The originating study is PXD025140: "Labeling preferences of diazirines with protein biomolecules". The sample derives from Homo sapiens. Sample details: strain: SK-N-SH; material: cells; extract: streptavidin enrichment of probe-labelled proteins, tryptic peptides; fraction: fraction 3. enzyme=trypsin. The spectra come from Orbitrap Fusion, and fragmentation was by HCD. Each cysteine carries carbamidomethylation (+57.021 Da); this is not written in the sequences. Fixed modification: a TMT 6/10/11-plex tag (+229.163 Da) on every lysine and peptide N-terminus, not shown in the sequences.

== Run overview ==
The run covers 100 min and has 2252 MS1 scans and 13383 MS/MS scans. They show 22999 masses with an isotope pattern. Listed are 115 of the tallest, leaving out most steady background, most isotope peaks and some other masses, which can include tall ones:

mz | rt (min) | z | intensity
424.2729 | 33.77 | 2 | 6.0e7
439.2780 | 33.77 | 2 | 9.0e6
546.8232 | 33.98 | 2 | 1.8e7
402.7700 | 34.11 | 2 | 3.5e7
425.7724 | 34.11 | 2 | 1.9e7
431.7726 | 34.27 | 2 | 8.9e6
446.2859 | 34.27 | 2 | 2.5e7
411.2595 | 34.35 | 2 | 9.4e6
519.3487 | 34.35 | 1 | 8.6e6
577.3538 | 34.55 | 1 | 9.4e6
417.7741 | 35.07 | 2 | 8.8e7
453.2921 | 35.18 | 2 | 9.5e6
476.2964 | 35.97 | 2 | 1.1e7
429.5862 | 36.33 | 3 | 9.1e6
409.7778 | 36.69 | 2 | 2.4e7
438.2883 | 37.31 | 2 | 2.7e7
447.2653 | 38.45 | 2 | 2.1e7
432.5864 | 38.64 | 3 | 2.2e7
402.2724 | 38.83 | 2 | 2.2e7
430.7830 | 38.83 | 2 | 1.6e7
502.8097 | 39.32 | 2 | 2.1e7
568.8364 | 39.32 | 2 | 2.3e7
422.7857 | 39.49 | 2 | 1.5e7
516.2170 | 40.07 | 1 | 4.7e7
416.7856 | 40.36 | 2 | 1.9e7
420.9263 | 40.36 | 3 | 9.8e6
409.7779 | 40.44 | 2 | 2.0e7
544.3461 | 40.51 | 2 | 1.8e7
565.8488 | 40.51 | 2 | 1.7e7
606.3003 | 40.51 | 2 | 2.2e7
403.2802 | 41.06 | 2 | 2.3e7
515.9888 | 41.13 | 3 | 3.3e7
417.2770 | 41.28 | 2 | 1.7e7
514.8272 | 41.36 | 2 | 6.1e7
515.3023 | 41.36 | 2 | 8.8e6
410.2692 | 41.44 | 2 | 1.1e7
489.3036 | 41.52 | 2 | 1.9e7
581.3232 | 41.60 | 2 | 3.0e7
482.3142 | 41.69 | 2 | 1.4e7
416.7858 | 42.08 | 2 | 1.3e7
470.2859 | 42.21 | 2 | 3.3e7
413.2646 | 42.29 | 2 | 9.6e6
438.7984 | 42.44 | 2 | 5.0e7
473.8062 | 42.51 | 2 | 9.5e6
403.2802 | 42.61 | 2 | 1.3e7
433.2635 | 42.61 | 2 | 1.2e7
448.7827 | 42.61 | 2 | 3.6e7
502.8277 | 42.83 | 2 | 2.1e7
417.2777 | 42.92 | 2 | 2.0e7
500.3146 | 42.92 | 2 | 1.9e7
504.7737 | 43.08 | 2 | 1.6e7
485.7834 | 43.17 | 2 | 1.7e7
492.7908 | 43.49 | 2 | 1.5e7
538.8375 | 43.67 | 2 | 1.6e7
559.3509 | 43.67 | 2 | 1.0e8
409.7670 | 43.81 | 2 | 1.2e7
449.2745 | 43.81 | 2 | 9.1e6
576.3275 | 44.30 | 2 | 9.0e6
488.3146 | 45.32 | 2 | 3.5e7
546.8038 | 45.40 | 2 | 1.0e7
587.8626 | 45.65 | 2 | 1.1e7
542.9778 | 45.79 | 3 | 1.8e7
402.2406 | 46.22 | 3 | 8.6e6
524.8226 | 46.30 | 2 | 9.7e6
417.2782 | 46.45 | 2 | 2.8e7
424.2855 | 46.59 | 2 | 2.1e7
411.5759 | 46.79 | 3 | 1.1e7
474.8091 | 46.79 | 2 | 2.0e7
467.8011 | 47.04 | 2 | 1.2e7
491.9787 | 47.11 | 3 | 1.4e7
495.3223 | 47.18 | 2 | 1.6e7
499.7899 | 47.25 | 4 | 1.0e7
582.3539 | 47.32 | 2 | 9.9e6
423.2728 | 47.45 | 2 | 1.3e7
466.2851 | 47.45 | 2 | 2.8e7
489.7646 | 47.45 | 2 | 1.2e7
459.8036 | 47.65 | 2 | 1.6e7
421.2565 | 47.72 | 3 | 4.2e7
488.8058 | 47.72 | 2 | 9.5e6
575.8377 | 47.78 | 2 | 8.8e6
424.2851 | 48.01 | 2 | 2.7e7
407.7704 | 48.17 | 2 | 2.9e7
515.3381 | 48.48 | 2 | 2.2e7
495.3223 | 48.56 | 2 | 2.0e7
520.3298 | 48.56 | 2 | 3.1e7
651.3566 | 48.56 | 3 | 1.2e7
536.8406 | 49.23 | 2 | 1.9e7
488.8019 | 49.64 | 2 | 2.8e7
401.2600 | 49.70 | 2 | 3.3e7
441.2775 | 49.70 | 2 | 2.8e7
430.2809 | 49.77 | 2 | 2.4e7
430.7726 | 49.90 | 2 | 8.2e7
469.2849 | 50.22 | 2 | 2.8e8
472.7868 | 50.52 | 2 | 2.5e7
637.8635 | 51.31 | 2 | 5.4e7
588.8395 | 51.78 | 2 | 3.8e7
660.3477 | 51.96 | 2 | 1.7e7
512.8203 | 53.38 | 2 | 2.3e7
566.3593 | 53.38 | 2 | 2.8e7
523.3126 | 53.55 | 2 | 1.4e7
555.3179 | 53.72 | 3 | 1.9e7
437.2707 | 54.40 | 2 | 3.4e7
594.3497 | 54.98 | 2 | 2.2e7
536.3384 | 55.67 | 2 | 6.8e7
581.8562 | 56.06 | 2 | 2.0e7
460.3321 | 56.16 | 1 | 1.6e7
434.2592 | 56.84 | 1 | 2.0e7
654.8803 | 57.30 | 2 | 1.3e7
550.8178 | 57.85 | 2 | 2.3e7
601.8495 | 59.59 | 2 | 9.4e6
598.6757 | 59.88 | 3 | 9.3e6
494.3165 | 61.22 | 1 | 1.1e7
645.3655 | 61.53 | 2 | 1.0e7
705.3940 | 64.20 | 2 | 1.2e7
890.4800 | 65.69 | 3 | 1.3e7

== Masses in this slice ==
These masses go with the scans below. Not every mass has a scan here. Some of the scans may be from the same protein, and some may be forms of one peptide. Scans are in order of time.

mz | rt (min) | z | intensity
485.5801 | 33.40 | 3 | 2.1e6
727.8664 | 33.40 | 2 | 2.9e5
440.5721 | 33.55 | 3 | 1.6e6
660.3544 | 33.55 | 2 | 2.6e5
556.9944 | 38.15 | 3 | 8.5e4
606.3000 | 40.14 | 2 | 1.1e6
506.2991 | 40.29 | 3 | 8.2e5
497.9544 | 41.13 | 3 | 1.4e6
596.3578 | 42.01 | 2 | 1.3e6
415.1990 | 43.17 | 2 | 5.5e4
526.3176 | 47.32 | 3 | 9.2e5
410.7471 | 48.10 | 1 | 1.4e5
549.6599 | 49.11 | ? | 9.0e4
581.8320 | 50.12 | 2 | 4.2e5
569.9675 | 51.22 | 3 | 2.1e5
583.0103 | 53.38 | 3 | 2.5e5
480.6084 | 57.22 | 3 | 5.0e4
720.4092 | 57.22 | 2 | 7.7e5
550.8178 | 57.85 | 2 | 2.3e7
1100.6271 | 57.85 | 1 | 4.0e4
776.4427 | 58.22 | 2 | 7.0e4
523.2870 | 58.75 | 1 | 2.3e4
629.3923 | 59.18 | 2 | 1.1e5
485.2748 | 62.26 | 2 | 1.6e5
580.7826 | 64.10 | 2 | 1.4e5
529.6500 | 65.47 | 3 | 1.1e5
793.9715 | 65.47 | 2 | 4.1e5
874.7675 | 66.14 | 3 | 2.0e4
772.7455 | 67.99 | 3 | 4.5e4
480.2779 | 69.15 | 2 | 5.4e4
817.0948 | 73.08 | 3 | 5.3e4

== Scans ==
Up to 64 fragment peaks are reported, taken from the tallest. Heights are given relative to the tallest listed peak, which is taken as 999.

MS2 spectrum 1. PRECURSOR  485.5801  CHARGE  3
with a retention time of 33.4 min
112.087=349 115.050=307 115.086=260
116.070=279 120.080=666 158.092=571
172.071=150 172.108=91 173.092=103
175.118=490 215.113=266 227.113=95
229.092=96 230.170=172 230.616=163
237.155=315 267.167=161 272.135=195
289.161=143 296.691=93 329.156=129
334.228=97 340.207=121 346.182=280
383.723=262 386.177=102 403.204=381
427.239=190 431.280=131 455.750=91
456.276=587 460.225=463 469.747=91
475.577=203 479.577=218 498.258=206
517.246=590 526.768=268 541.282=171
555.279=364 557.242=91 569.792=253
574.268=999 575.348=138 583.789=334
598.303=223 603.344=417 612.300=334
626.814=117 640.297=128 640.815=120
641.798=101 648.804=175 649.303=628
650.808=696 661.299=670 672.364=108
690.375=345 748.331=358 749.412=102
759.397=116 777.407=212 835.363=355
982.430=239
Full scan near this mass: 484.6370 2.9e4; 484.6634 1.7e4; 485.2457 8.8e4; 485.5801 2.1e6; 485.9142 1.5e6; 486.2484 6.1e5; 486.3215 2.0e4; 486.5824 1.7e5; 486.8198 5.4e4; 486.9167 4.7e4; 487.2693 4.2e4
Ions assigned: y1+ 175.118 | y3+ 289.161 | y4+ 346.182 | y5+ 403.204 | y6+ 460.225 | y6++ 230.616 | y7+ 517.246 | y8+ 574.268 | y9+ 661.299 | y10+ 748.331 | y11+ 835.363 | y12+ 982.430 | b2++ 237.155 | b7++ 469.747 | b8++ 498.258 | b9++ 526.768 | b10++ 555.279 | b11++ 583.789 | b12++ 612.300 | b13++ 640.815 | y1-NH3+ 158.092 | y2-NH3+ 215.113 | y3-NH3+ 272.135 | y4-NH3+ 329.156 | y5-NH3+ 386.177 | y8-NH3+ 557.242 | b2-NH3+ 456.276 | b3-NH3+ 603.344 | b4-NH3+ 690.375 | b5-NH3+ 777.407 | precursor-H2O+++ 479.577 | internal GG 115.050 | internal GGG 172.071 | internal GGGG 229.092 | Imm-R-NH3 112.087 | Imm-F 120.080 | tag ion 230.170
Match: SRFSSSGGGGGGGR (99%)

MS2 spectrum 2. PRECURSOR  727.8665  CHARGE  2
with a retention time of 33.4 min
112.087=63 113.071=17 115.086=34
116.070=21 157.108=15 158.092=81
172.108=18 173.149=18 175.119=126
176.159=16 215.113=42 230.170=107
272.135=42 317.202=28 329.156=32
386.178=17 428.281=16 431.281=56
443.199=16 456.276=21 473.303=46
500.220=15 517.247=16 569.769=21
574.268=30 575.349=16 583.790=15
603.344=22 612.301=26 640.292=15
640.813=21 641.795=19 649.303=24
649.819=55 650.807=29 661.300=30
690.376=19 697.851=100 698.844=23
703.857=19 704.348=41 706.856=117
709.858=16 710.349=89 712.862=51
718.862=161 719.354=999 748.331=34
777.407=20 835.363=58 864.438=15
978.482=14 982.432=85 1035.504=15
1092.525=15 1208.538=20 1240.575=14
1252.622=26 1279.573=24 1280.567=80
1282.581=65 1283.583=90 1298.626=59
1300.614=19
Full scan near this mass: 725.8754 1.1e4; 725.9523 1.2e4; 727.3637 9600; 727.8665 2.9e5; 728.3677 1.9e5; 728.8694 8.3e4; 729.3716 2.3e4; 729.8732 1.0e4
Same neutral mass as scan 1, in a different charge state and at about the same time. Shared peaks include that scan's b13++, y1+, y7+, y8+, y9+, y10+, y11+ and y12+.
Ions assigned: y1+ 175.119 | y7+ 517.247 | y8+ 574.268 | y9+ 661.300 | y10+ 748.331 | y11+ 835.363 | y12+ 982.432 | y13++ 569.769 | b1+ 317.202 | b2+ 473.303 | b11++ 583.790 | b12++ 612.301 | b13++ 640.813 | y1-H2O+ 157.108 | y1-NH3+ 158.092 | y2-NH3+ 215.113 | y3-NH3+ 272.135 | y4-NH3+ 329.156 | y5-NH3+ 386.178 | y6-NH3+ 443.199 | y7-NH3+ 500.220 | b2-NH3+ 456.276 | b3-NH3+ 603.344 | b4-NH3+ 690.376 | b5-NH3+ 777.407 | b6-NH3+ 864.438 | b8-NH3+ 978.482 | b9-NH3+ 1035.504 | b10-NH3+ 1092.525 | precursor-H2O++ 718.862 | precursor-NH3++ 719.354 | Imm-R-NH3 112.087 | tag ion 230.170
Match: SRFSSSGGGGGGGR (99%)

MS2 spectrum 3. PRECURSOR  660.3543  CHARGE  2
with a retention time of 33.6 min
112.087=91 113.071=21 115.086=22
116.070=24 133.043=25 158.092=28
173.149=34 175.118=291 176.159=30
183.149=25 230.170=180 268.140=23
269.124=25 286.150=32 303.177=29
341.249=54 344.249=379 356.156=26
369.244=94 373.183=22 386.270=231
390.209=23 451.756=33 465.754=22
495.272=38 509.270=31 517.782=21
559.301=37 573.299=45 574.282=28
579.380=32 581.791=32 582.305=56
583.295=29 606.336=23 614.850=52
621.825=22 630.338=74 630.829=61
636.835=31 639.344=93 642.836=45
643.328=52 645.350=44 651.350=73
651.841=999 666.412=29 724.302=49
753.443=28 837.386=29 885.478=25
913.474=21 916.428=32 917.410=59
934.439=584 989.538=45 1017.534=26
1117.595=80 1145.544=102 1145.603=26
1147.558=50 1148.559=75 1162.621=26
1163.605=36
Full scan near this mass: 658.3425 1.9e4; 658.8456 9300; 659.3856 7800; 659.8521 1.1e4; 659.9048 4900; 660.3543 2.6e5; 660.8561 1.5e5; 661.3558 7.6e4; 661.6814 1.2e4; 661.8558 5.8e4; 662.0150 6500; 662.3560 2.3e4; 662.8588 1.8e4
Ions assigned: y1+ 175.118 | y2+ 303.177 | y3+ 390.209 | y6+ 724.302 | y7+ 837.386 | y8+ 934.439 | b1+ 386.270 | b6++ 465.754 | b7+ 1017.534 | b7++ 509.270 | b8++ 573.299 | y1-NH3+ 158.092 | y2-NH3+ 286.150 | y3-NH3+ 373.183 | y8-H2O+ 916.428 | y8-NH3+ 917.410 | b3-NH3+ 579.380 | b4-NH3+ 666.412 | b5-NH3+ 753.443 | b6-NH3+ 913.474 | a7+ 989.538 | precursor-H2O++ 651.350 | precursor-NH3++ 651.841 | Imm-R-NH3 112.087 | Imm-C(cam) 133.043 | tag ion 230.170
Match: RPISSCSQR (99%)

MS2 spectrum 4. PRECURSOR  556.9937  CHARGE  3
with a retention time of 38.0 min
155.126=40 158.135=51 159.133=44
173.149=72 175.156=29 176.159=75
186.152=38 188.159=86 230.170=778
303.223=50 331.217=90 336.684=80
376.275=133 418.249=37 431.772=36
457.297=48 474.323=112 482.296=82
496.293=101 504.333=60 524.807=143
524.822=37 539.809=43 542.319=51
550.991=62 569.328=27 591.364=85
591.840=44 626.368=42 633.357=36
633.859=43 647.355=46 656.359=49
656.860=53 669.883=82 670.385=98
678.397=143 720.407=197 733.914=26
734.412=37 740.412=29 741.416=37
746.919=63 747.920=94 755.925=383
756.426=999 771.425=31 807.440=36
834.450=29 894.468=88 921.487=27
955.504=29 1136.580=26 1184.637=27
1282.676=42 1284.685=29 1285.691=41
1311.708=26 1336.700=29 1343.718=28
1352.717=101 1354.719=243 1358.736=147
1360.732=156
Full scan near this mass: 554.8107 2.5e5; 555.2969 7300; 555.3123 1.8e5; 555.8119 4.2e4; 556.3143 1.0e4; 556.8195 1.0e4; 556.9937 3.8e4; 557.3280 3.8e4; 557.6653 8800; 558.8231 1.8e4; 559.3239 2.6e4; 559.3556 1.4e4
Ions assigned: y1+ 376.275 | y2+ 504.333 | y3+ 591.364 | y4+ 678.397 | y5+ 807.440 | y6+ 894.468 | y7++ 626.368 | y8++ 669.883 | b1+ 331.217 | b2+ 418.249 | b4++ 431.772 | b5++ 496.293 | b6++ 539.809 | b8++ 647.355 | a1+ 303.223 | precursor-H2O+++ 550.991 | tag ion 230.170 | y8++ 13C 670.385
Match: TSKSESSQK (99%)

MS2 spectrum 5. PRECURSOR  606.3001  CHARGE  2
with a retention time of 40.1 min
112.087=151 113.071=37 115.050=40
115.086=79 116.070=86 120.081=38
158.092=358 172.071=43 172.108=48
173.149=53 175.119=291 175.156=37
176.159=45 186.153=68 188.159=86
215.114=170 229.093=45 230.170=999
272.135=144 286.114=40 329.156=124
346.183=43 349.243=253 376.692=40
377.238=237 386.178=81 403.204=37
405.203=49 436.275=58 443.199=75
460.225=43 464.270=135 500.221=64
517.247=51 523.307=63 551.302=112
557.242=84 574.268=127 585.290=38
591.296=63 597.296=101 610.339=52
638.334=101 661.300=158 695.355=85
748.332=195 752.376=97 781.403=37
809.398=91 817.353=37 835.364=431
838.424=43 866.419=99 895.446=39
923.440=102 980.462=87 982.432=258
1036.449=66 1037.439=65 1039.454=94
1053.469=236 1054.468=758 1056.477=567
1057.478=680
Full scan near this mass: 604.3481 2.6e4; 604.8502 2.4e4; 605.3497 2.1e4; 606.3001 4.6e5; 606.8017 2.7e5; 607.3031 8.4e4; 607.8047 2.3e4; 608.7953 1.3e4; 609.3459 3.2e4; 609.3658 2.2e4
Relative to scan 2, this peptide measures about 243.13 Da lighter. The peaks in common include scan 2's y1+, y7+, y8+, y9+, y10+ and y11+.
Ions assigned: y1+ 175.119 | y4+ 346.183 | y5+ 403.204 | y6+ 460.225 | y7+ 517.247 | y8+ 574.268 | y9+ 661.300 | y10+ 748.332 | y11+ 835.364 | b1+ 377.238 | b2+ 464.270 | b3+ 551.302 | b4+ 638.334 | b5+ 695.355 | b6+ 752.376 | b7+ 809.398 | b8+ 866.419 | b9+ 923.440 | b10+ 980.462 | y1-NH3+ 158.092 | y2-NH3+ 215.114 | y3-NH3+ 272.135 | y4-NH3+ 329.156 | y5-NH3+ 386.178 | y6-NH3+ 443.199 | y7-NH3+ 500.221 | y8-NH3+ 557.242 | y11-H2O+ 817.353 | a1+ 349.243 | a2+ 436.275 | a3+ 523.307 | a4+ 610.339 | a7+ 781.403 | a8+ 838.424 | a9+ 895.446 | precursor-H2O++ 597.296 | internal GG 115.050 | internal GGG 172.071 | internal GGGG 229.093 | Imm-R-NH3 112.087 | Imm-F 120.081 | tag ion 230.170
Match: FSSSGGGGGGGR (99%)

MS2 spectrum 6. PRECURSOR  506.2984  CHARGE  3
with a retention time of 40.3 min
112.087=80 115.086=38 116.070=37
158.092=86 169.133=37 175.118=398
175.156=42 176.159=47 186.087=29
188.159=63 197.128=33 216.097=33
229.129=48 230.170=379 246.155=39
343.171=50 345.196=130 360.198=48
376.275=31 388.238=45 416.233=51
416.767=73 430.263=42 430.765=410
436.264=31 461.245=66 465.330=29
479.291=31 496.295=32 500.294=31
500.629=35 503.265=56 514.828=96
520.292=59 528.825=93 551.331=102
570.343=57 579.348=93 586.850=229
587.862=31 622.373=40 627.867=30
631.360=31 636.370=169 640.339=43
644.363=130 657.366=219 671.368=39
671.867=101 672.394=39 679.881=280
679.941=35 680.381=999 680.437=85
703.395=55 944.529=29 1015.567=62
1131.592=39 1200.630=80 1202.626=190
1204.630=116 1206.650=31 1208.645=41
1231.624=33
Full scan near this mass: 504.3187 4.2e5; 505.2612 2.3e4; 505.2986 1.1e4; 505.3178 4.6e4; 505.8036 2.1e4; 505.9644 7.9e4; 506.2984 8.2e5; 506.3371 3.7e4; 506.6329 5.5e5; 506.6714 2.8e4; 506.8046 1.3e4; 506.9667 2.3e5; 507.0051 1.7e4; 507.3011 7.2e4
Ions assigned: y1+ 175.118 | y2+ 246.155 | y3+ 360.198 | y4+ 461.245 | y6+ 657.366 | y8++ 551.331 | y9++ 586.850 | b1+ 345.196 | b2+ 416.233 | b3+ 503.265 | b4++ 430.765 | b5++ 479.291 | b6++ 528.825 | b7++ 579.348 | b8++ 636.370 | y1-NH3+ 158.092 | y2-NH3+ 229.129 | y3-NH3+ 343.171 | y6-NH3+ 640.339 | b7-H2O++ 570.343 | a2+ 388.238 | precursor-H2O+++ 500.294 | internal PV-CO 169.133 | internal NA 186.087 | internal PV 197.128 | internal TN 216.097 | Imm-R-NH3 112.087 | tag ion 230.170 | precursor-H2O+++ 13C 500.629
Match: DASKPVTNAR (99%)

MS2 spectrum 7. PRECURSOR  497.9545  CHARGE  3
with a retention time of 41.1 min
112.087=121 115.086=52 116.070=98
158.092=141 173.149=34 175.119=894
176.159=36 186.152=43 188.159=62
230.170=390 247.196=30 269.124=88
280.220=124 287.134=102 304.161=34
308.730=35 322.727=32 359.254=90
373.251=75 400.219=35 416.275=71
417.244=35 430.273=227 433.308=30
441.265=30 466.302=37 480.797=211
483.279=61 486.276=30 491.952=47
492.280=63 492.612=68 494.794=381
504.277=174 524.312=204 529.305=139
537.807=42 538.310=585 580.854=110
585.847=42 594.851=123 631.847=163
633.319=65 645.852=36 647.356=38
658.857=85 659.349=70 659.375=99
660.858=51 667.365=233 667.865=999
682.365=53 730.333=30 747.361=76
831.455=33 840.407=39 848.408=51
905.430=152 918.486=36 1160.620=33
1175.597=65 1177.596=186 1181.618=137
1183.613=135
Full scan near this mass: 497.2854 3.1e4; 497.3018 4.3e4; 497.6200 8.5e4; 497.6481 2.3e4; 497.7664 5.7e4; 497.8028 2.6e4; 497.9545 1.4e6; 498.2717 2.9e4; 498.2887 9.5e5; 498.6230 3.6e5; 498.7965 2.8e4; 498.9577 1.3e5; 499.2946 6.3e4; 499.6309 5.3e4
Ions assigned: y1+ 175.119 | y2+ 304.161 | y3+ 417.244 | y4+ 504.277 | y5+ 633.319 | y6+ 747.361 | y7+ 848.408 | y8+ 905.430 | b2++ 322.727 | b3++ 373.251 | b4++ 430.273 | b5++ 494.794 | b6++ 538.310 | b7++ 594.851 | b8++ 659.375 | y1-NH3+ 158.092 | y2-NH3+ 287.134 | y3-NH3+ 400.219 | y6-NH3+ 730.333 | b6-H2O++ 529.305 | b7-H2O++ 585.847 | precursor-H2O+++ 491.952 | precursor-NH3+++ 492.280 | Imm-R-NH3 112.087 | tag ion 230.170 | precursor-NH3+++ 13C 492.612
Match: KGTNESLER (99%)

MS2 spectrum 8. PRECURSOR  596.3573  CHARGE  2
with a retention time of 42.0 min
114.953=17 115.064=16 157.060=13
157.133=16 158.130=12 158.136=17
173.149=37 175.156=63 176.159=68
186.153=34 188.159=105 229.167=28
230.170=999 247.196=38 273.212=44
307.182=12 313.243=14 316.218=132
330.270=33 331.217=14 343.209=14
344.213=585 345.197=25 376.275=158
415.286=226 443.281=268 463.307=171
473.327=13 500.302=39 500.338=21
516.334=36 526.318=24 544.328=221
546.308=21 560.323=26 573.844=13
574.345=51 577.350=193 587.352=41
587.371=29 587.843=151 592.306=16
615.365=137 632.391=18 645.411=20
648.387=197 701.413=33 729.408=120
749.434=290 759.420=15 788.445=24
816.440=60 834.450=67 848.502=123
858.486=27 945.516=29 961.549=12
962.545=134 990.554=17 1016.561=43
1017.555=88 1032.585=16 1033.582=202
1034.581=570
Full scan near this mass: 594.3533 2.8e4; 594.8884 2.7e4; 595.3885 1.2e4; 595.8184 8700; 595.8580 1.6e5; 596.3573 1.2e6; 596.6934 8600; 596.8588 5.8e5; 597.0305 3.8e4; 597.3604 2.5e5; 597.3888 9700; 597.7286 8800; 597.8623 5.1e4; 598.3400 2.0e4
Ions assigned: y1+ 376.275 | y2+ 463.307 | y3+ 577.350 | y4+ 648.387 | y5+ 749.434 | y6+ 848.502 | b1+ 344.213 | b2+ 443.281 | b3+ 544.328 | b4+ 615.365 | b5+ 729.408 | b6+ 816.440 | y3-NH3+ 560.323 | b3-H2O+ 526.318 | a1+ 316.218 | a2+ 415.286 | a3+ 516.334 | a4+ 587.371 | a5+ 701.413 | a6+ 788.445 | precursor-H2O++ 587.352 | precursor-NH3++ 587.843 | tag ion 230.170
Match: NVTANSK (99%)

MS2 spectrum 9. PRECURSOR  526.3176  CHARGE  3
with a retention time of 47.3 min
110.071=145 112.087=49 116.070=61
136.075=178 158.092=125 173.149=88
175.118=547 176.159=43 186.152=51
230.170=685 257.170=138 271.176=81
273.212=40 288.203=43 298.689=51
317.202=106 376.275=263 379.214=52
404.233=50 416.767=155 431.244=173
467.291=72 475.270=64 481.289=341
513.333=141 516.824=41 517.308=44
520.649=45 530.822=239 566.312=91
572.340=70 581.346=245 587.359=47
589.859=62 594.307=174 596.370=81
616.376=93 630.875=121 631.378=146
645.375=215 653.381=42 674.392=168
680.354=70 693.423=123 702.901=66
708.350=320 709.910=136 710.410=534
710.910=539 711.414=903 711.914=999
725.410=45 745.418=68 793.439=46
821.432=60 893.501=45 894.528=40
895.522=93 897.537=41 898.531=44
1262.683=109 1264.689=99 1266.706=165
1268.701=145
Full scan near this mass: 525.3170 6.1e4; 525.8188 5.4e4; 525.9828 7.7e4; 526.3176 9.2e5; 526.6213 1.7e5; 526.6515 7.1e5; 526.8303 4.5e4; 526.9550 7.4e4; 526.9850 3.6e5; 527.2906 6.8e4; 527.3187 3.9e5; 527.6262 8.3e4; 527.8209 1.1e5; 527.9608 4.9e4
Ions assigned: y1+ 175.118 | y2+ 288.203 | y4+ 517.308 | y5+ 616.376 | y6+ 745.418 | y8++ 587.359 | y9++ 630.875 | b1+ 317.202 | b2+ 404.233 | b3+ 475.270 | b4++ 416.767 | b5++ 481.289 | b6++ 530.822 | b7++ 581.346 | b8++ 645.375 | y1-NH3+ 158.092 | y2-NH3+ 271.176 | b7-H2O++ 572.340 | Imm-R-NH3 112.087 | tag ion 230.170 | y9++ 13C 631.378
Match: SSAKEVTQLR (99%)

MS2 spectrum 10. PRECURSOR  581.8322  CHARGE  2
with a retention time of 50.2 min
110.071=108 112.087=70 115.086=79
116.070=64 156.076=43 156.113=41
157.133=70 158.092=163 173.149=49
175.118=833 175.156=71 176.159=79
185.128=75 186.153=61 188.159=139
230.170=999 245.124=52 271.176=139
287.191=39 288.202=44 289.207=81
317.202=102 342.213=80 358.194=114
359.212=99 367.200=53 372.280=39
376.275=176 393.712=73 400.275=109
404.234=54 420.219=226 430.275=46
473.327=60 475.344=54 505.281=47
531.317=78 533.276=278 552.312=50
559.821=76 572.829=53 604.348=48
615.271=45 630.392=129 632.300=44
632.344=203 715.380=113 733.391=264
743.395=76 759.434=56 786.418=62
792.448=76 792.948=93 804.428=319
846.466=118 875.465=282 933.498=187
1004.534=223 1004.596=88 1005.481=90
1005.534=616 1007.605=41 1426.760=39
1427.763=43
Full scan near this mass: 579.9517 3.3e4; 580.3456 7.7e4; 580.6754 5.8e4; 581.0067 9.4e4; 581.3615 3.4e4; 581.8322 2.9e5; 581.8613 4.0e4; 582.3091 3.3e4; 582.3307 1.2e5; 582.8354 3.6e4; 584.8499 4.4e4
Ions assigned: y1+ 175.118 | y2+ 288.202 | y4+ 430.275 | y6+ 630.392 | y7+ 759.434 | y8+ 846.466 | b1+ 317.202 | b2+ 404.234 | b3+ 533.276 | b4+ 632.344 | b5+ 733.391 | b6+ 804.428 | b7+ 875.465 | y1-NH3+ 158.092 | y2-NH3+ 271.176 | y3-NH3+ 342.213 | b5-H2O+ 715.380 | b6-H2O+ 786.418 | a1+ 289.207 | a3+ 505.281 | a4+ 604.348 | precursor-H2O++ 572.829 | internal AL-CO 157.133 | internal AL 185.128 | Imm-R-NH3 112.087 | tag ion 230.170
Match: SSEVTAALR (99%)

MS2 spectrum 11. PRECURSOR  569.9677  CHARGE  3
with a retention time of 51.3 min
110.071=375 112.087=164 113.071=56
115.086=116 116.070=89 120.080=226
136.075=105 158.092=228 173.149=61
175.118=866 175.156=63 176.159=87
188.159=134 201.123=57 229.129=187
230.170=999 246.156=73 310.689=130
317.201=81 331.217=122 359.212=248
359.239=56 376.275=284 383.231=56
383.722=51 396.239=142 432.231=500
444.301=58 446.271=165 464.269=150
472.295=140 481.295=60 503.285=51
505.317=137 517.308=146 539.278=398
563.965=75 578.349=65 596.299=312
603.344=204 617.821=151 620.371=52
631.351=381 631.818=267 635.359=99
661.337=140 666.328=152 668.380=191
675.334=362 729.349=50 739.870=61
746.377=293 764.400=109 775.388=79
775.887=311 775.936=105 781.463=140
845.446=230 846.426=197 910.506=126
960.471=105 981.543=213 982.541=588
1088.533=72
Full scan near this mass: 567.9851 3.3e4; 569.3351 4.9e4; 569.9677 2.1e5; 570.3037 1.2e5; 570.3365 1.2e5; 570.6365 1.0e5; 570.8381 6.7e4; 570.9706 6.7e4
Ions assigned: y1+ 175.118 | y2+ 246.156 | y3+ 359.239 | y4+ 446.271 | y5+ 517.308 | y6+ 631.351 | y7+ 746.377 | y8+ 845.446 | y9+ 960.471 | y10+ 1088.533 | b1+ 317.201 | b2+ 464.269 | b3+ 620.371 | b3++ 310.689 | b5++ 432.231 | b7++ 539.278 | b8++ 596.299 | b9++ 631.818 | b10++ 675.334 | y1-NH3+ 158.092 | y2-NH3+ 229.129 | y7-NH3+ 729.349 | b3-NH3+ 603.344 | b5-NH3+ 846.426 | b10-H2O++ 666.328 | precursor-H2O+++ 563.965 | internal SL 201.123 | Imm-R-NH3 112.087 | Imm-F 120.080 | tag ion 230.170
Match: SFRQDVDNASLAR (99%)

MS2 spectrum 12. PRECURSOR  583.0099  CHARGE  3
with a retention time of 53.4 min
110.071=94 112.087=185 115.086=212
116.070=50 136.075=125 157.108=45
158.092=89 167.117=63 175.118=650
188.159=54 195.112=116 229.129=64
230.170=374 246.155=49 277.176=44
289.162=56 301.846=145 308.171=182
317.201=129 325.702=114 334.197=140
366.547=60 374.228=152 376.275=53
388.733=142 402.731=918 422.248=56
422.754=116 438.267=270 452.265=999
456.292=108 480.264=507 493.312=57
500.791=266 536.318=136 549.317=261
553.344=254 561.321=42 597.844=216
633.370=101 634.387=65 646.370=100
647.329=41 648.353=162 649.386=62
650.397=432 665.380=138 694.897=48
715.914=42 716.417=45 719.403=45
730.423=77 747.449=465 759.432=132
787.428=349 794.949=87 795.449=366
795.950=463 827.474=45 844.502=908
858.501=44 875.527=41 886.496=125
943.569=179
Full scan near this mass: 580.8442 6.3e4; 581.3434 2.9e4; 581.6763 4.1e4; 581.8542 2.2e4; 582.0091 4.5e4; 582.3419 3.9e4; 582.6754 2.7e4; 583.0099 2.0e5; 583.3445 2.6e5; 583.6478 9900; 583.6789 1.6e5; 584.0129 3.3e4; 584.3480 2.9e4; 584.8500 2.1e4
Ions assigned: y1+ 175.118 | y2+ 246.155 | y4+ 456.292 | y5+ 553.344 | y5++ 277.176 | y6+ 650.397 | y6++ 325.702 | y7+ 747.449 | y7++ 374.228 | y8+ 844.502 | y8++ 422.754 | y9+ 943.569 | y12++ 634.387 | y13++ 715.914 | b1+ 317.201 | b2+ 480.264 | b4+ 648.353 | b5++ 402.731 | b6++ 452.265 | b7++ 500.791 | b8++ 549.317 | b9++ 597.844 | b10++ 646.370 | b11++ 694.897 | y1-H2O+ 157.108 | y1-NH3+ 158.092 | y2-NH3+ 229.129 | y5-NH3+ 536.318 | y6-NH3+ 633.370 | y7-NH3+ 730.423 | y8-NH3+ 827.474 | b5-NH3+ 787.428 | b6-NH3+ 886.496 | internal PP-CO 167.117 | internal PP 195.112 | Imm-R-NH3 112.087 | Imm-Y 136.075 | tag ion 230.170 | y13++ 13C 716.417
Match: SYPARVPPPPPIAR (99%)

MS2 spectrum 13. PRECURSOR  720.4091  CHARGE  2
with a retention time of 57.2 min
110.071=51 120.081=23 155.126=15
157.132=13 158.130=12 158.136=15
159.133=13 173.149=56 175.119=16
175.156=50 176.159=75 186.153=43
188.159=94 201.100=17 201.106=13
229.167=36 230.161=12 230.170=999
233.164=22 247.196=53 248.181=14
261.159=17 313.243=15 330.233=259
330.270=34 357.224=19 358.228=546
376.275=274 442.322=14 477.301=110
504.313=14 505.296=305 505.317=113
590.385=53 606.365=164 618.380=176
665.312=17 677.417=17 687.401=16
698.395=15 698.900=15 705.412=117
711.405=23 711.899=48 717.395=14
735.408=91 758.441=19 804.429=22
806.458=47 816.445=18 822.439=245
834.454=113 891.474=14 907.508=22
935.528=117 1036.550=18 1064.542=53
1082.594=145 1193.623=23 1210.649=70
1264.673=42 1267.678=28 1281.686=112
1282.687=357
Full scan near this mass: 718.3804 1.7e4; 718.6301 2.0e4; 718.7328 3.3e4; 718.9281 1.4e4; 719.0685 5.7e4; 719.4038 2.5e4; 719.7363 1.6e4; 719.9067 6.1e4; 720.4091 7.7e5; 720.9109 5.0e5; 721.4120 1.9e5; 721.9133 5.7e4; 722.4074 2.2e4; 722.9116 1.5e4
Ions assigned: y1+ 376.275 | y2+ 505.317 | y3+ 606.365 | y4+ 735.408 | y5+ 822.439 | y7+ 1082.594 | b1+ 358.228 | b2+ 505.296 | b3+ 618.380 | b4+ 705.412 | b5+ 834.454 | b7+ 1064.542 | y4-H2O+ 717.395 | y5-H2O+ 804.429 | b4-H2O+ 687.401 | b5-H2O+ 816.445 | a1+ 330.233 | a2+ 477.301 | a3+ 590.385 | a4+ 677.417 | a5+ 806.458 | a7+ 1036.550 | precursor-H2O++ 711.405 | precursor-NH3++ 711.899 | internal FL-CO 233.164 | internal FL 261.159 | Imm-F 120.081 | tag ion 230.170
Match: QFLSETEK (99%)

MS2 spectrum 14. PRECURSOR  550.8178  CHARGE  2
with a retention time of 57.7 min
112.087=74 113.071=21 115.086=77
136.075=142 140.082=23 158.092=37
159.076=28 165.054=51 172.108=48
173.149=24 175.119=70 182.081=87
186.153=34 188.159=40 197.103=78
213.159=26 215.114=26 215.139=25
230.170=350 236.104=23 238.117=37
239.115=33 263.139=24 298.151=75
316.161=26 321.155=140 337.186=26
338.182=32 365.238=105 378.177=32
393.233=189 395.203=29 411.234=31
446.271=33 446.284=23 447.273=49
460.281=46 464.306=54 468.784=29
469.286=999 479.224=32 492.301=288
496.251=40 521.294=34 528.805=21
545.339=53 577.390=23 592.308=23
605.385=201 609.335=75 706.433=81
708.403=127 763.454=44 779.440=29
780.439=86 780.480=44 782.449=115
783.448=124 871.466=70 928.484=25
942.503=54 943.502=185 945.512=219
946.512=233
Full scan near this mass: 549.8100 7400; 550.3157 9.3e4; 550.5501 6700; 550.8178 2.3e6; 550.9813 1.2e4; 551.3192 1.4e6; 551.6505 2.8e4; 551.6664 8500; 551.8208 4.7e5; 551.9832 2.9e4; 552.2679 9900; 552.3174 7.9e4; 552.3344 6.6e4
Ions assigned: y1+ 182.081 | y2+ 338.182 | y3+ 395.203 | y4+ 496.251 | y5+ 609.335 | y6+ 708.403 | b1+ 393.233 | b2+ 492.301 | b3+ 605.385 | b4+ 706.433 | b5+ 763.454 | b6++ 460.281 | y2-NH3+ 321.155 | y3-NH3+ 378.177 | y4-NH3+ 479.224 | y5-NH3+ 592.308 | a1+ 365.238 | a2+ 464.306 | a3+ 577.390 | Imm-R-NH3 112.087 | Imm-Y 136.075 | tag ion 230.170
Match: YVLTGRY (99%)

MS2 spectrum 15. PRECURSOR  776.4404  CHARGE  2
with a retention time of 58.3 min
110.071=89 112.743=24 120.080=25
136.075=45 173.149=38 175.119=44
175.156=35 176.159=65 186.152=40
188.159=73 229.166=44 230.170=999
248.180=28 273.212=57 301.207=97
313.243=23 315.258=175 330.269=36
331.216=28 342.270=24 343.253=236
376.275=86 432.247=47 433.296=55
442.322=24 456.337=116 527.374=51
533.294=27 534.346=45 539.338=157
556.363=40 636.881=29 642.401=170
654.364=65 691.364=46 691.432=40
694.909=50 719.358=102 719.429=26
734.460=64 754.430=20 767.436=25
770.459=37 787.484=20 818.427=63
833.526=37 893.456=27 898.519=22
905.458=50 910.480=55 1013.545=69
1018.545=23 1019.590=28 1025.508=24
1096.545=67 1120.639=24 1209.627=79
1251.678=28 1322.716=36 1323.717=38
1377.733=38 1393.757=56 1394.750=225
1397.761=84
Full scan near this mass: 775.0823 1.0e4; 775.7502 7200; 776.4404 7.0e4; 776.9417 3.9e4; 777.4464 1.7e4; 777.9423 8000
Ions assigned: y1+ 376.275 | y2+ 433.296 | y3+ 534.346 | y5+ 734.460 | y6+ 833.526 | y8+ 1019.590 | y9+ 1120.639 | y10+ 1251.678 | b1+ 301.207 | b2+ 432.247 | b3+ 533.294 | b5+ 719.358 | b6+ 818.427 | b7+ 905.458 | b8+ 1018.545 | a1+ 273.212 | a5+ 691.364 | precursor-H2O++ 767.436 | tag ion 230.170
Match: AMTGEVSLTGK (99%)

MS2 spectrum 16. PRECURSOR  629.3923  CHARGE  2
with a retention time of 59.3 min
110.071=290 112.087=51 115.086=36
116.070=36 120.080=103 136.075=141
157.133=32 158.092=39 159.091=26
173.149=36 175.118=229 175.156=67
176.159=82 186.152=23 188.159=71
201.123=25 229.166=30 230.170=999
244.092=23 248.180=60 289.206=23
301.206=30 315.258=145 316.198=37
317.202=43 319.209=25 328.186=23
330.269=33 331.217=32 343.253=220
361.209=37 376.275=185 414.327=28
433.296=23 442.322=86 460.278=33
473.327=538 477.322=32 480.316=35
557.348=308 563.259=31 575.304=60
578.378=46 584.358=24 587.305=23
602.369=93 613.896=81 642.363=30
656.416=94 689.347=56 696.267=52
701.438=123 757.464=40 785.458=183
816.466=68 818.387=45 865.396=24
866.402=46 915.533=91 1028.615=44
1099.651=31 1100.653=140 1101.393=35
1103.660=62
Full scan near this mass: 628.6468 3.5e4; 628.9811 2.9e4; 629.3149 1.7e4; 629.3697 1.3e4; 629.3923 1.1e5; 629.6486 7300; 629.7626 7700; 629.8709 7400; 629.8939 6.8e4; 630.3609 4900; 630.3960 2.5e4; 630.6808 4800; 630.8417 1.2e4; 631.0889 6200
Ions assigned: y1+ 376.275 | y2+ 473.327 | y3+ 602.369 | y4+ 701.438 | y5+ 816.466 | y6+ 915.533 | b1+ 343.253 | b2+ 442.322 | b3+ 557.348 | b4+ 656.416 | b5+ 785.458 | y3-H2O+ 584.358 | a1+ 315.258 | a2+ 414.327 | a5+ 757.464 | tag ion 230.170
Match: LVDVEPK (99%)

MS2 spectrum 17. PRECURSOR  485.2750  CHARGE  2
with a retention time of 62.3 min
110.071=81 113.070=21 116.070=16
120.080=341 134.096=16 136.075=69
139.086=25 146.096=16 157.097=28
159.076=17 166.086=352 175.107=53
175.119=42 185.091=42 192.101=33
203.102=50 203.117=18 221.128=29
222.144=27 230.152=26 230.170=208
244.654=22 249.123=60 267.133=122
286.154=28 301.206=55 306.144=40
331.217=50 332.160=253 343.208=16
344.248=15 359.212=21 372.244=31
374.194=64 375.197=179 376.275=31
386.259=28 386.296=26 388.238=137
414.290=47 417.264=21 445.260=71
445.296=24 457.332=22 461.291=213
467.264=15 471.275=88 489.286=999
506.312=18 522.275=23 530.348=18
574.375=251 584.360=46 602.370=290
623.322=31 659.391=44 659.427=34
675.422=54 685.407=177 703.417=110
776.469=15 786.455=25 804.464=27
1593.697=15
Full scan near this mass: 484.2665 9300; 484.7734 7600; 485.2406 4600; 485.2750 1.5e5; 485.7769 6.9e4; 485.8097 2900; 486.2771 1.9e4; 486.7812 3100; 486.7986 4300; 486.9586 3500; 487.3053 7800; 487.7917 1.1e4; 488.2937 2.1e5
Ions assigned: y1+ 166.086 | y2+ 267.133 | b1+ 331.217 | b2+ 388.238 | b3+ 489.286 | b4+ 602.370 | b5+ 703.417 | b6+ 804.464 | y2-H2O+ 249.123 | b3-H2O+ 471.275 | b4-H2O+ 584.360 | b5-H2O+ 685.407 | b6-H2O+ 786.455 | a3+ 461.291 | a4+ 574.375 | a5+ 675.422 | a6+ 776.469 | internal GT 159.076 | internal TT-CO 175.107 | internal TT-H2O 185.091 | internal TT 203.102 | Imm-F 120.080 | tag ion 230.170
Match: TGTITTF (99%)

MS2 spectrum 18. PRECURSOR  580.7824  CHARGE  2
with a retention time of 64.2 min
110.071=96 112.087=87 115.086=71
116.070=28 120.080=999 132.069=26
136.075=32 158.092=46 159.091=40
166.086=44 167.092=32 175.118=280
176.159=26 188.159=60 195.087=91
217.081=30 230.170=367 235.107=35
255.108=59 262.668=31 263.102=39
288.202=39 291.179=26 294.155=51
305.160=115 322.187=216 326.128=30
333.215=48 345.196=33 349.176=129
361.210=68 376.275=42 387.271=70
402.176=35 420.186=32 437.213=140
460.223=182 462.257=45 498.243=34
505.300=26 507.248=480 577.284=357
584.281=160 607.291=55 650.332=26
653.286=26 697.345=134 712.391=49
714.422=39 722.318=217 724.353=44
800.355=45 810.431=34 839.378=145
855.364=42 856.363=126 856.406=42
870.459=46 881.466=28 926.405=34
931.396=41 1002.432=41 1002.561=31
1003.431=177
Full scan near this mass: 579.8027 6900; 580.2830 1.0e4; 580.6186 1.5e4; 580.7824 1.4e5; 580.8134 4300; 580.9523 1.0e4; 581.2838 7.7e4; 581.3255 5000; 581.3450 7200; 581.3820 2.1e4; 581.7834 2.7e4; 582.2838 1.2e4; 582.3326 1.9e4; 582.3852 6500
Ions assigned: y1+ 166.086 | y2+ 322.187 | y3+ 437.213 | y4+ 584.281 | y6+ 800.355 | b1+ 361.210 | b2+ 462.257 | b3+ 577.284 | b4+ 724.353 | b5+ 839.378 | b6++ 498.243 | y2-NH3+ 305.160 | y3-NH3+ 420.186 | a1+ 333.215 | Imm-R-NH3 112.087 | Imm-F 120.080 | tag ion 230.170
Match: MTDFDRF (99%)

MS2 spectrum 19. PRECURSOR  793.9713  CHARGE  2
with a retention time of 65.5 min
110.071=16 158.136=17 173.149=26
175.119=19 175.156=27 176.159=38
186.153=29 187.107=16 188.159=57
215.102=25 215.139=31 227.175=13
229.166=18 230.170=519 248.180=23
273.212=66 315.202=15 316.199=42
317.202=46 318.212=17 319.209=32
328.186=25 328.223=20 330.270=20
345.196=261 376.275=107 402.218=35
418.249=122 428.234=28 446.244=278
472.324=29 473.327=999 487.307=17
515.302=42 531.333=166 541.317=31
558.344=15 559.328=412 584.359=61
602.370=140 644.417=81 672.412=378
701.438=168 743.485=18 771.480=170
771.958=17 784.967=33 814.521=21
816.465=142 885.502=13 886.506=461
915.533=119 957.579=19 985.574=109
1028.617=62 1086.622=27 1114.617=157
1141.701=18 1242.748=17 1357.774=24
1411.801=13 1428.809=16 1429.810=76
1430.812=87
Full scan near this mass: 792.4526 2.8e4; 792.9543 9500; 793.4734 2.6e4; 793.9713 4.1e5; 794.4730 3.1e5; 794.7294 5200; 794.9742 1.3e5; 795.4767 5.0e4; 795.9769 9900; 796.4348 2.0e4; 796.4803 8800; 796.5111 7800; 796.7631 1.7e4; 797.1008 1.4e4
Compared with scan 16, the neutral mass is about 329.16 Da heavier. Recurring here: scan 16's y1+, y2+, y3+, y4+, y5+ and y6+. Shifted by that mass: scan 16's b1+ to 672.412 (b4+ here), b2+ to 771.480 (b5+ here), b3+ to 886.506 (b6+ here), b4+ to 985.574 (b7+ here), b5+ to 1114.617 (b8+ here).
Ions assigned: y1+ 376.275 | y2+ 473.327 | y3+ 602.370 | y4+ 701.438 | y5+ 816.465 | y6+ 915.533 | y7+ 1028.617 | y8+ 1141.701 | y9+ 1242.748 | b1+ 345.196 | b2+ 446.244 | b3+ 559.328 | b4+ 672.412 | b5+ 771.480 | b6+ 886.506 | b7+ 985.574 | b8+ 1114.617 | y3-H2O+ 584.359 | b2-H2O+ 428.234 | b3-H2O+ 541.317 | a1+ 317.202 | a2+ 418.249 | a3+ 531.333 | a4+ 644.417 | a5+ 743.485 | a7+ 957.579 | a8+ 1086.622 | precursor-H2O++ 784.967 | internal VD-CO 187.107 | internal VD 215.102 | internal TL 215.139 | internal LL 227.175 | internal LVD 328.186 | internal TLL 328.223 | tag ion 230.170
Match: DTLLVDVEPK (99%)

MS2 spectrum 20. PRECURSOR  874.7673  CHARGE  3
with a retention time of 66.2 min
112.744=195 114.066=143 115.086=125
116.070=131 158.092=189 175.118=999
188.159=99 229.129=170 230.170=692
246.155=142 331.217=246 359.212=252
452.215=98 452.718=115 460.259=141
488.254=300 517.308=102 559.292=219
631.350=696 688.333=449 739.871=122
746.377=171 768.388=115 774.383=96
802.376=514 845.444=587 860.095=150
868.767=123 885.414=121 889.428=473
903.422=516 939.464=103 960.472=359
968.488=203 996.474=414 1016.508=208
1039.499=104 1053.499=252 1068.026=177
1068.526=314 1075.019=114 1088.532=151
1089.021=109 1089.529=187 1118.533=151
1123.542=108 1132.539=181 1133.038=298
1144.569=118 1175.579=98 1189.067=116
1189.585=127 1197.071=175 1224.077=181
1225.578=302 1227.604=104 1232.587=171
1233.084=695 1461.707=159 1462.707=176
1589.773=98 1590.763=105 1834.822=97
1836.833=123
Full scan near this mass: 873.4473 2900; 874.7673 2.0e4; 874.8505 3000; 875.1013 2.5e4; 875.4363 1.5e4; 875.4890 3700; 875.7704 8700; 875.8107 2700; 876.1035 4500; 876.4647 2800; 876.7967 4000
Compared with scan 11, the neutral mass is about 914.40 Da heavier. Shared peaks include that scan's y1+, y2+, y5+, y6+, y7+, y8+, y9+ and y10+. Shifted by that mass, divided by the ion's charge: scan 11's b5++ to 889.428 (b13++ here), b7++ to 996.474 (b15++ here), b8++ to 1053.499 (b16++ here), b9++ to 1089.021 (b17++ here), b10++ to 1132.539 (b18++ here).
Ions assigned: y1+ 175.118 | y2+ 246.155 | y5+ 517.308 | y6+ 631.350 | y7+ 746.377 | y8+ 845.444 | y9+ 960.472 | y10+ 1088.532 | y13++ 739.871 | y19++ 1068.026 | b1+ 359.212 | b2+ 488.254 | b3+ 559.292 | b4+ 688.333 | b5+ 802.376 | b6+ 903.422 | b7+ 1016.508 | b8+ 1144.569 | b13++ 889.428 | b15++ 996.474 | b16++ 1053.499 | b17++ 1089.021 | b18++ 1132.539 | b19++ 1189.067 | y1-NH3+ 158.092 | y2-NH3+ 229.129 | y11-NH3+ 1227.604 | y13-NH3+ 1461.707 | y14-NH3+ 1589.773 | b6-H2O+ 885.414 | a1+ 331.217 | a2+ 460.259 | a5+ 774.383 | precursor-H2O+++ 868.767 | tag ion 230.170 | y19++ 13C 1068.526 | b17++ 13C 1089.529 | b18++ 13C 1133.038 | b19++ 13C 1189.585 | y13-NH3+ 13C 1462.707 | y14-NH3+ 13C 1590.763
Match: EEAENTLQSFRQDVDNASLAR (99%)

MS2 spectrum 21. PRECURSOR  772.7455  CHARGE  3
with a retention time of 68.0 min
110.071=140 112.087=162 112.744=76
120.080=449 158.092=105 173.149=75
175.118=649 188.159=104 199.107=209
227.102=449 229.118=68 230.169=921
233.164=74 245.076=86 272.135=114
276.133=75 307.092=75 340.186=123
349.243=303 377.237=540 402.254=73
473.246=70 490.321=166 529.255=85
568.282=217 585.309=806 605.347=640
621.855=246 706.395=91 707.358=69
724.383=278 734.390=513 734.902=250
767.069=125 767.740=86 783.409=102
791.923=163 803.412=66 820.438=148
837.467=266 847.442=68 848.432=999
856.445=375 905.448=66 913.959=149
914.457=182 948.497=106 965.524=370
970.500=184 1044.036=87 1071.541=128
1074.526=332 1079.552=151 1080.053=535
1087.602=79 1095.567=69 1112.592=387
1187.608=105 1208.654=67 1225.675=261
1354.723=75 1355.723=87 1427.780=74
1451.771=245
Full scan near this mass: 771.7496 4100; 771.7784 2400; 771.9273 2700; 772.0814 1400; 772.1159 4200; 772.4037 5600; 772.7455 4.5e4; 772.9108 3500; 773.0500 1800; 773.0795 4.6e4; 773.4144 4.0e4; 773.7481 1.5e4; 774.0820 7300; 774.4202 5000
Ions assigned: y1+ 175.118 | y5+ 585.309 | y10++ 621.855 | y12++ 734.902 | y13++ 791.923 | y14++ 856.445 | y15++ 913.959 | y16++ 970.500 | b1+ 377.237 | b2+ 490.321 | b3+ 605.347 | b4+ 734.390 | b5+ 848.432 | b7+ 1074.526 | b8+ 1187.608 | y1-NH3+ 158.092 | y2-NH3+ 272.135 | y5-NH3+ 568.282 | y6-NH3+ 724.383 | y7-NH3+ 837.467 | y8-NH3+ 965.524 | y9-NH3+ 1112.592 | y10-NH3+ 1225.675 | y11-NH3+ 1354.723 | y12-NH3+ 1451.771 | y13-NH3++ 783.409 | y14-H2O++ 847.442 | y15-NH3++ 905.448 | a1+ 349.243 | a4+ 706.395 | a5+ 820.438 | precursor-NH3+++ 767.069 | internal PE-CO 199.107 | internal PE 227.102 | internal ID 229.118 | internal DE 245.076 | internal FQ 276.133 | internal PEL 340.186 | Imm-R-NH3 112.087 | Imm-F 120.080 | tag ion 230.169 | y15++ 13C 914.457 | y11-NH3+ 13C 1355.723
Match: FIDENPELFQLRPAQNR (99%)

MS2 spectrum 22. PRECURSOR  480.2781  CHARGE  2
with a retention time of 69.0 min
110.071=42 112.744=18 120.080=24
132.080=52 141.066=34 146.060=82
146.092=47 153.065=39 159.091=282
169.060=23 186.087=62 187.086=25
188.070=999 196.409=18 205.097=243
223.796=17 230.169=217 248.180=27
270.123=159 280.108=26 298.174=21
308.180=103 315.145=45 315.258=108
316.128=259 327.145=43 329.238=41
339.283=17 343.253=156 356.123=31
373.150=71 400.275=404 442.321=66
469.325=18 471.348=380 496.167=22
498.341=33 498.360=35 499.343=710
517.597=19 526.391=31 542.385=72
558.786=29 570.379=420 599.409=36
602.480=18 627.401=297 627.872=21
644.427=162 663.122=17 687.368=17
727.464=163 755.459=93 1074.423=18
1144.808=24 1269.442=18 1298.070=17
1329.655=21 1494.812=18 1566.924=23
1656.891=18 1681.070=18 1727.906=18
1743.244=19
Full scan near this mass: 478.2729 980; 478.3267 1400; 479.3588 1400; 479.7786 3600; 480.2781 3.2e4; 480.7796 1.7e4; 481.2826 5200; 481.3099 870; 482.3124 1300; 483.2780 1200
Ions assigned: y1+ 205.097 | b1+ 343.253 | b2+ 400.275 | b3+ 499.343 | b4+ 570.379 | b5+ 627.401 | b6+ 755.459 | y1-H2O+ 187.086 | y2-H2O+ 315.145 | y2-NH3+ 316.128 | y3-NH3+ 373.150 | a1+ 315.258 | a3+ 471.348 | a4+ 542.385 | a5+ 599.409 | a6+ 727.464 | internal GQ 186.087 | Imm-W 159.091 | tag ion 230.169
Match: LGVAGQW (99%)

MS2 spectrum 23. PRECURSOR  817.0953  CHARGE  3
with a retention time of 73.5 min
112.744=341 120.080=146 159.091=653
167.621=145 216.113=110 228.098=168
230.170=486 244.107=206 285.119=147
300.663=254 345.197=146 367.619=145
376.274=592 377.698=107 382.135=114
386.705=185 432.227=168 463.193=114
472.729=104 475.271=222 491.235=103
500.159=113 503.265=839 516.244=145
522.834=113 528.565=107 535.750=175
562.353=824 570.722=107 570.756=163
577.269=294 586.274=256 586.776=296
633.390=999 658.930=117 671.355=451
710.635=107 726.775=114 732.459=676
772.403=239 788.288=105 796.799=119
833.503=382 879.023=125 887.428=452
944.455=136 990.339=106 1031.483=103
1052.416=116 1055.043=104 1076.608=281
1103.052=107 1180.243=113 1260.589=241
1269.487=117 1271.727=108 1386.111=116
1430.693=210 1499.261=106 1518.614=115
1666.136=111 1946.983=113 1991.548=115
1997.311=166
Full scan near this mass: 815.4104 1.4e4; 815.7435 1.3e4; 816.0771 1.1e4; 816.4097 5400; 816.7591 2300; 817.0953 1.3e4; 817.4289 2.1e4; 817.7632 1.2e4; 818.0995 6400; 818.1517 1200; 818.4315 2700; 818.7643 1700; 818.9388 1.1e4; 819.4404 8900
Ions assigned: y1+ 376.274 | y2+ 562.353 | y3+ 633.390 | y4+ 732.459 | y5+ 833.503 | y7+ 1076.608 | b1+ 345.197 | b2+ 432.227 | b3+ 503.265 | b5+ 671.355 | b6+ 772.403 | b7+ 887.428 | b8+ 944.455 | b9+ 1031.483 | b12+ 1260.589 | b14+ 1430.693 | a3+ 475.271 | internal GW-CO 216.113 | internal GW 244.107 | Imm-W 159.091 | tag ion 230.170
Match: DSAPATDGSGTALGWTVAWK (99%)

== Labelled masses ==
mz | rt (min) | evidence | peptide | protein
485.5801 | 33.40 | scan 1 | SRFSSSGGGGGGGR | KRT9 (or a close relative), a contaminant
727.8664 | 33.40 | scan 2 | SRFSSSGGGGGGGR | KRT9 (or a close relative), a contaminant
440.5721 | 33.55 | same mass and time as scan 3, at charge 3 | RPISSCSQR | KPRP (or a close relative), a contaminant
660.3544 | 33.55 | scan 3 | RPISSCSQR | KPRP (or a close relative), a contaminant
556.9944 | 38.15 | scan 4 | TSKSESSQK | RPS6
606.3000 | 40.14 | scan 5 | FSSSGGGGGGGR | KRT9 (or a close relative), a contaminant
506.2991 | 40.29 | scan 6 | DASKPVTNAR | FLNA
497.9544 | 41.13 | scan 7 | KGTNESLER | VIM
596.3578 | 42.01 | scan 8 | NVTANSK | LDHA
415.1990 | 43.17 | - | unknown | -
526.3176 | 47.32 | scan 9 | SSAKEVTQLR | KRT9 (or a close relative), a contaminant
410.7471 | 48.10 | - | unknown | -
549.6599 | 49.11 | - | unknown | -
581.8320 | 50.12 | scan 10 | SSEVTAALR | EEF2
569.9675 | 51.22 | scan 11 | SFRQDVDNASLAR | VIM
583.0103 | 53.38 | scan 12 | SYPARVPPPPPIAR | HNRNPC
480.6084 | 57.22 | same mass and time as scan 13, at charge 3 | QFLSETEK | UCHL1
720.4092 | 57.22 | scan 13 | QFLSETEK | UCHL1
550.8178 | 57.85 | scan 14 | YVLTGRY | Streptavidin (P22629) of Streptomyces avidinii, a contaminant
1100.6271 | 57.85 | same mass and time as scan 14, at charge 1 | YVLTGRY | Streptavidin (P22629) of Streptomyces avidinii, a contaminant
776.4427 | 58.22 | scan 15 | AMTGEVSLTGK | LONP1
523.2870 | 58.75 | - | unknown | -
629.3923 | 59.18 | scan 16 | LVDVEPK | SNRPD1
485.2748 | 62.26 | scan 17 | TGTITTF | EEF2
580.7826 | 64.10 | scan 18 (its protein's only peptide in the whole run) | MTDFDRF | RPL14 (rests on one peptide)
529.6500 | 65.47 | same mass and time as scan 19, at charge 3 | DTLLVDVEPK | SNRPD1
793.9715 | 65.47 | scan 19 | DTLLVDVEPK | SNRPD1
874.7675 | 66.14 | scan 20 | EEAENTLQSFRQDVDNASLAR | VIM
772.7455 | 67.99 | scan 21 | FIDENPELFQLRPAQNR | PC
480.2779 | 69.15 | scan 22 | LGVAGQW | UCHL1
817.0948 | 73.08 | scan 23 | DSAPATDGSGTALGWTVAWK | Streptavidin (P22629) of Streptomyces avidinii, a contaminant

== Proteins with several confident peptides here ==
- Scans 1, 2, 5 and 9: 3 peptides of Keratin, type I cytoskeletal 9 (KRT9, P35527), a common contaminant. These scans cover residues 33-46 and 365-374 of its 623 residues.
- Scans 7, 11 and 20: 3 peptides of Vimentin (VIM, P08670). These scans cover residues 197-217 and 334-342 of its 466 residues.
- Scans 10 and 17: 2 peptides of Elongation factor 2 (EEF2, P13639). These scans cover residues 112-120 and 482-488 of its 858 residues.
- Scans 13 and 22: 2 peptides of Ubiquitin carboxyl-terminal hydrolase isozyme L1 (UCHL1, P09936). These scans cover residues 20-26 and 116-123 of its 223 residues.
- Scans 14 and 23: 2 peptides of Streptavidin (P22629, Streptomyces avidinii), a common contaminant. These scans cover residues 78-104 of its 183 residues.
- Scans 16 and 19: 2 peptides of Small nuclear ribonucleoprotein Sm D1 (SNRPD1, P62314). These scans cover residues 77-86 of its 119 residues.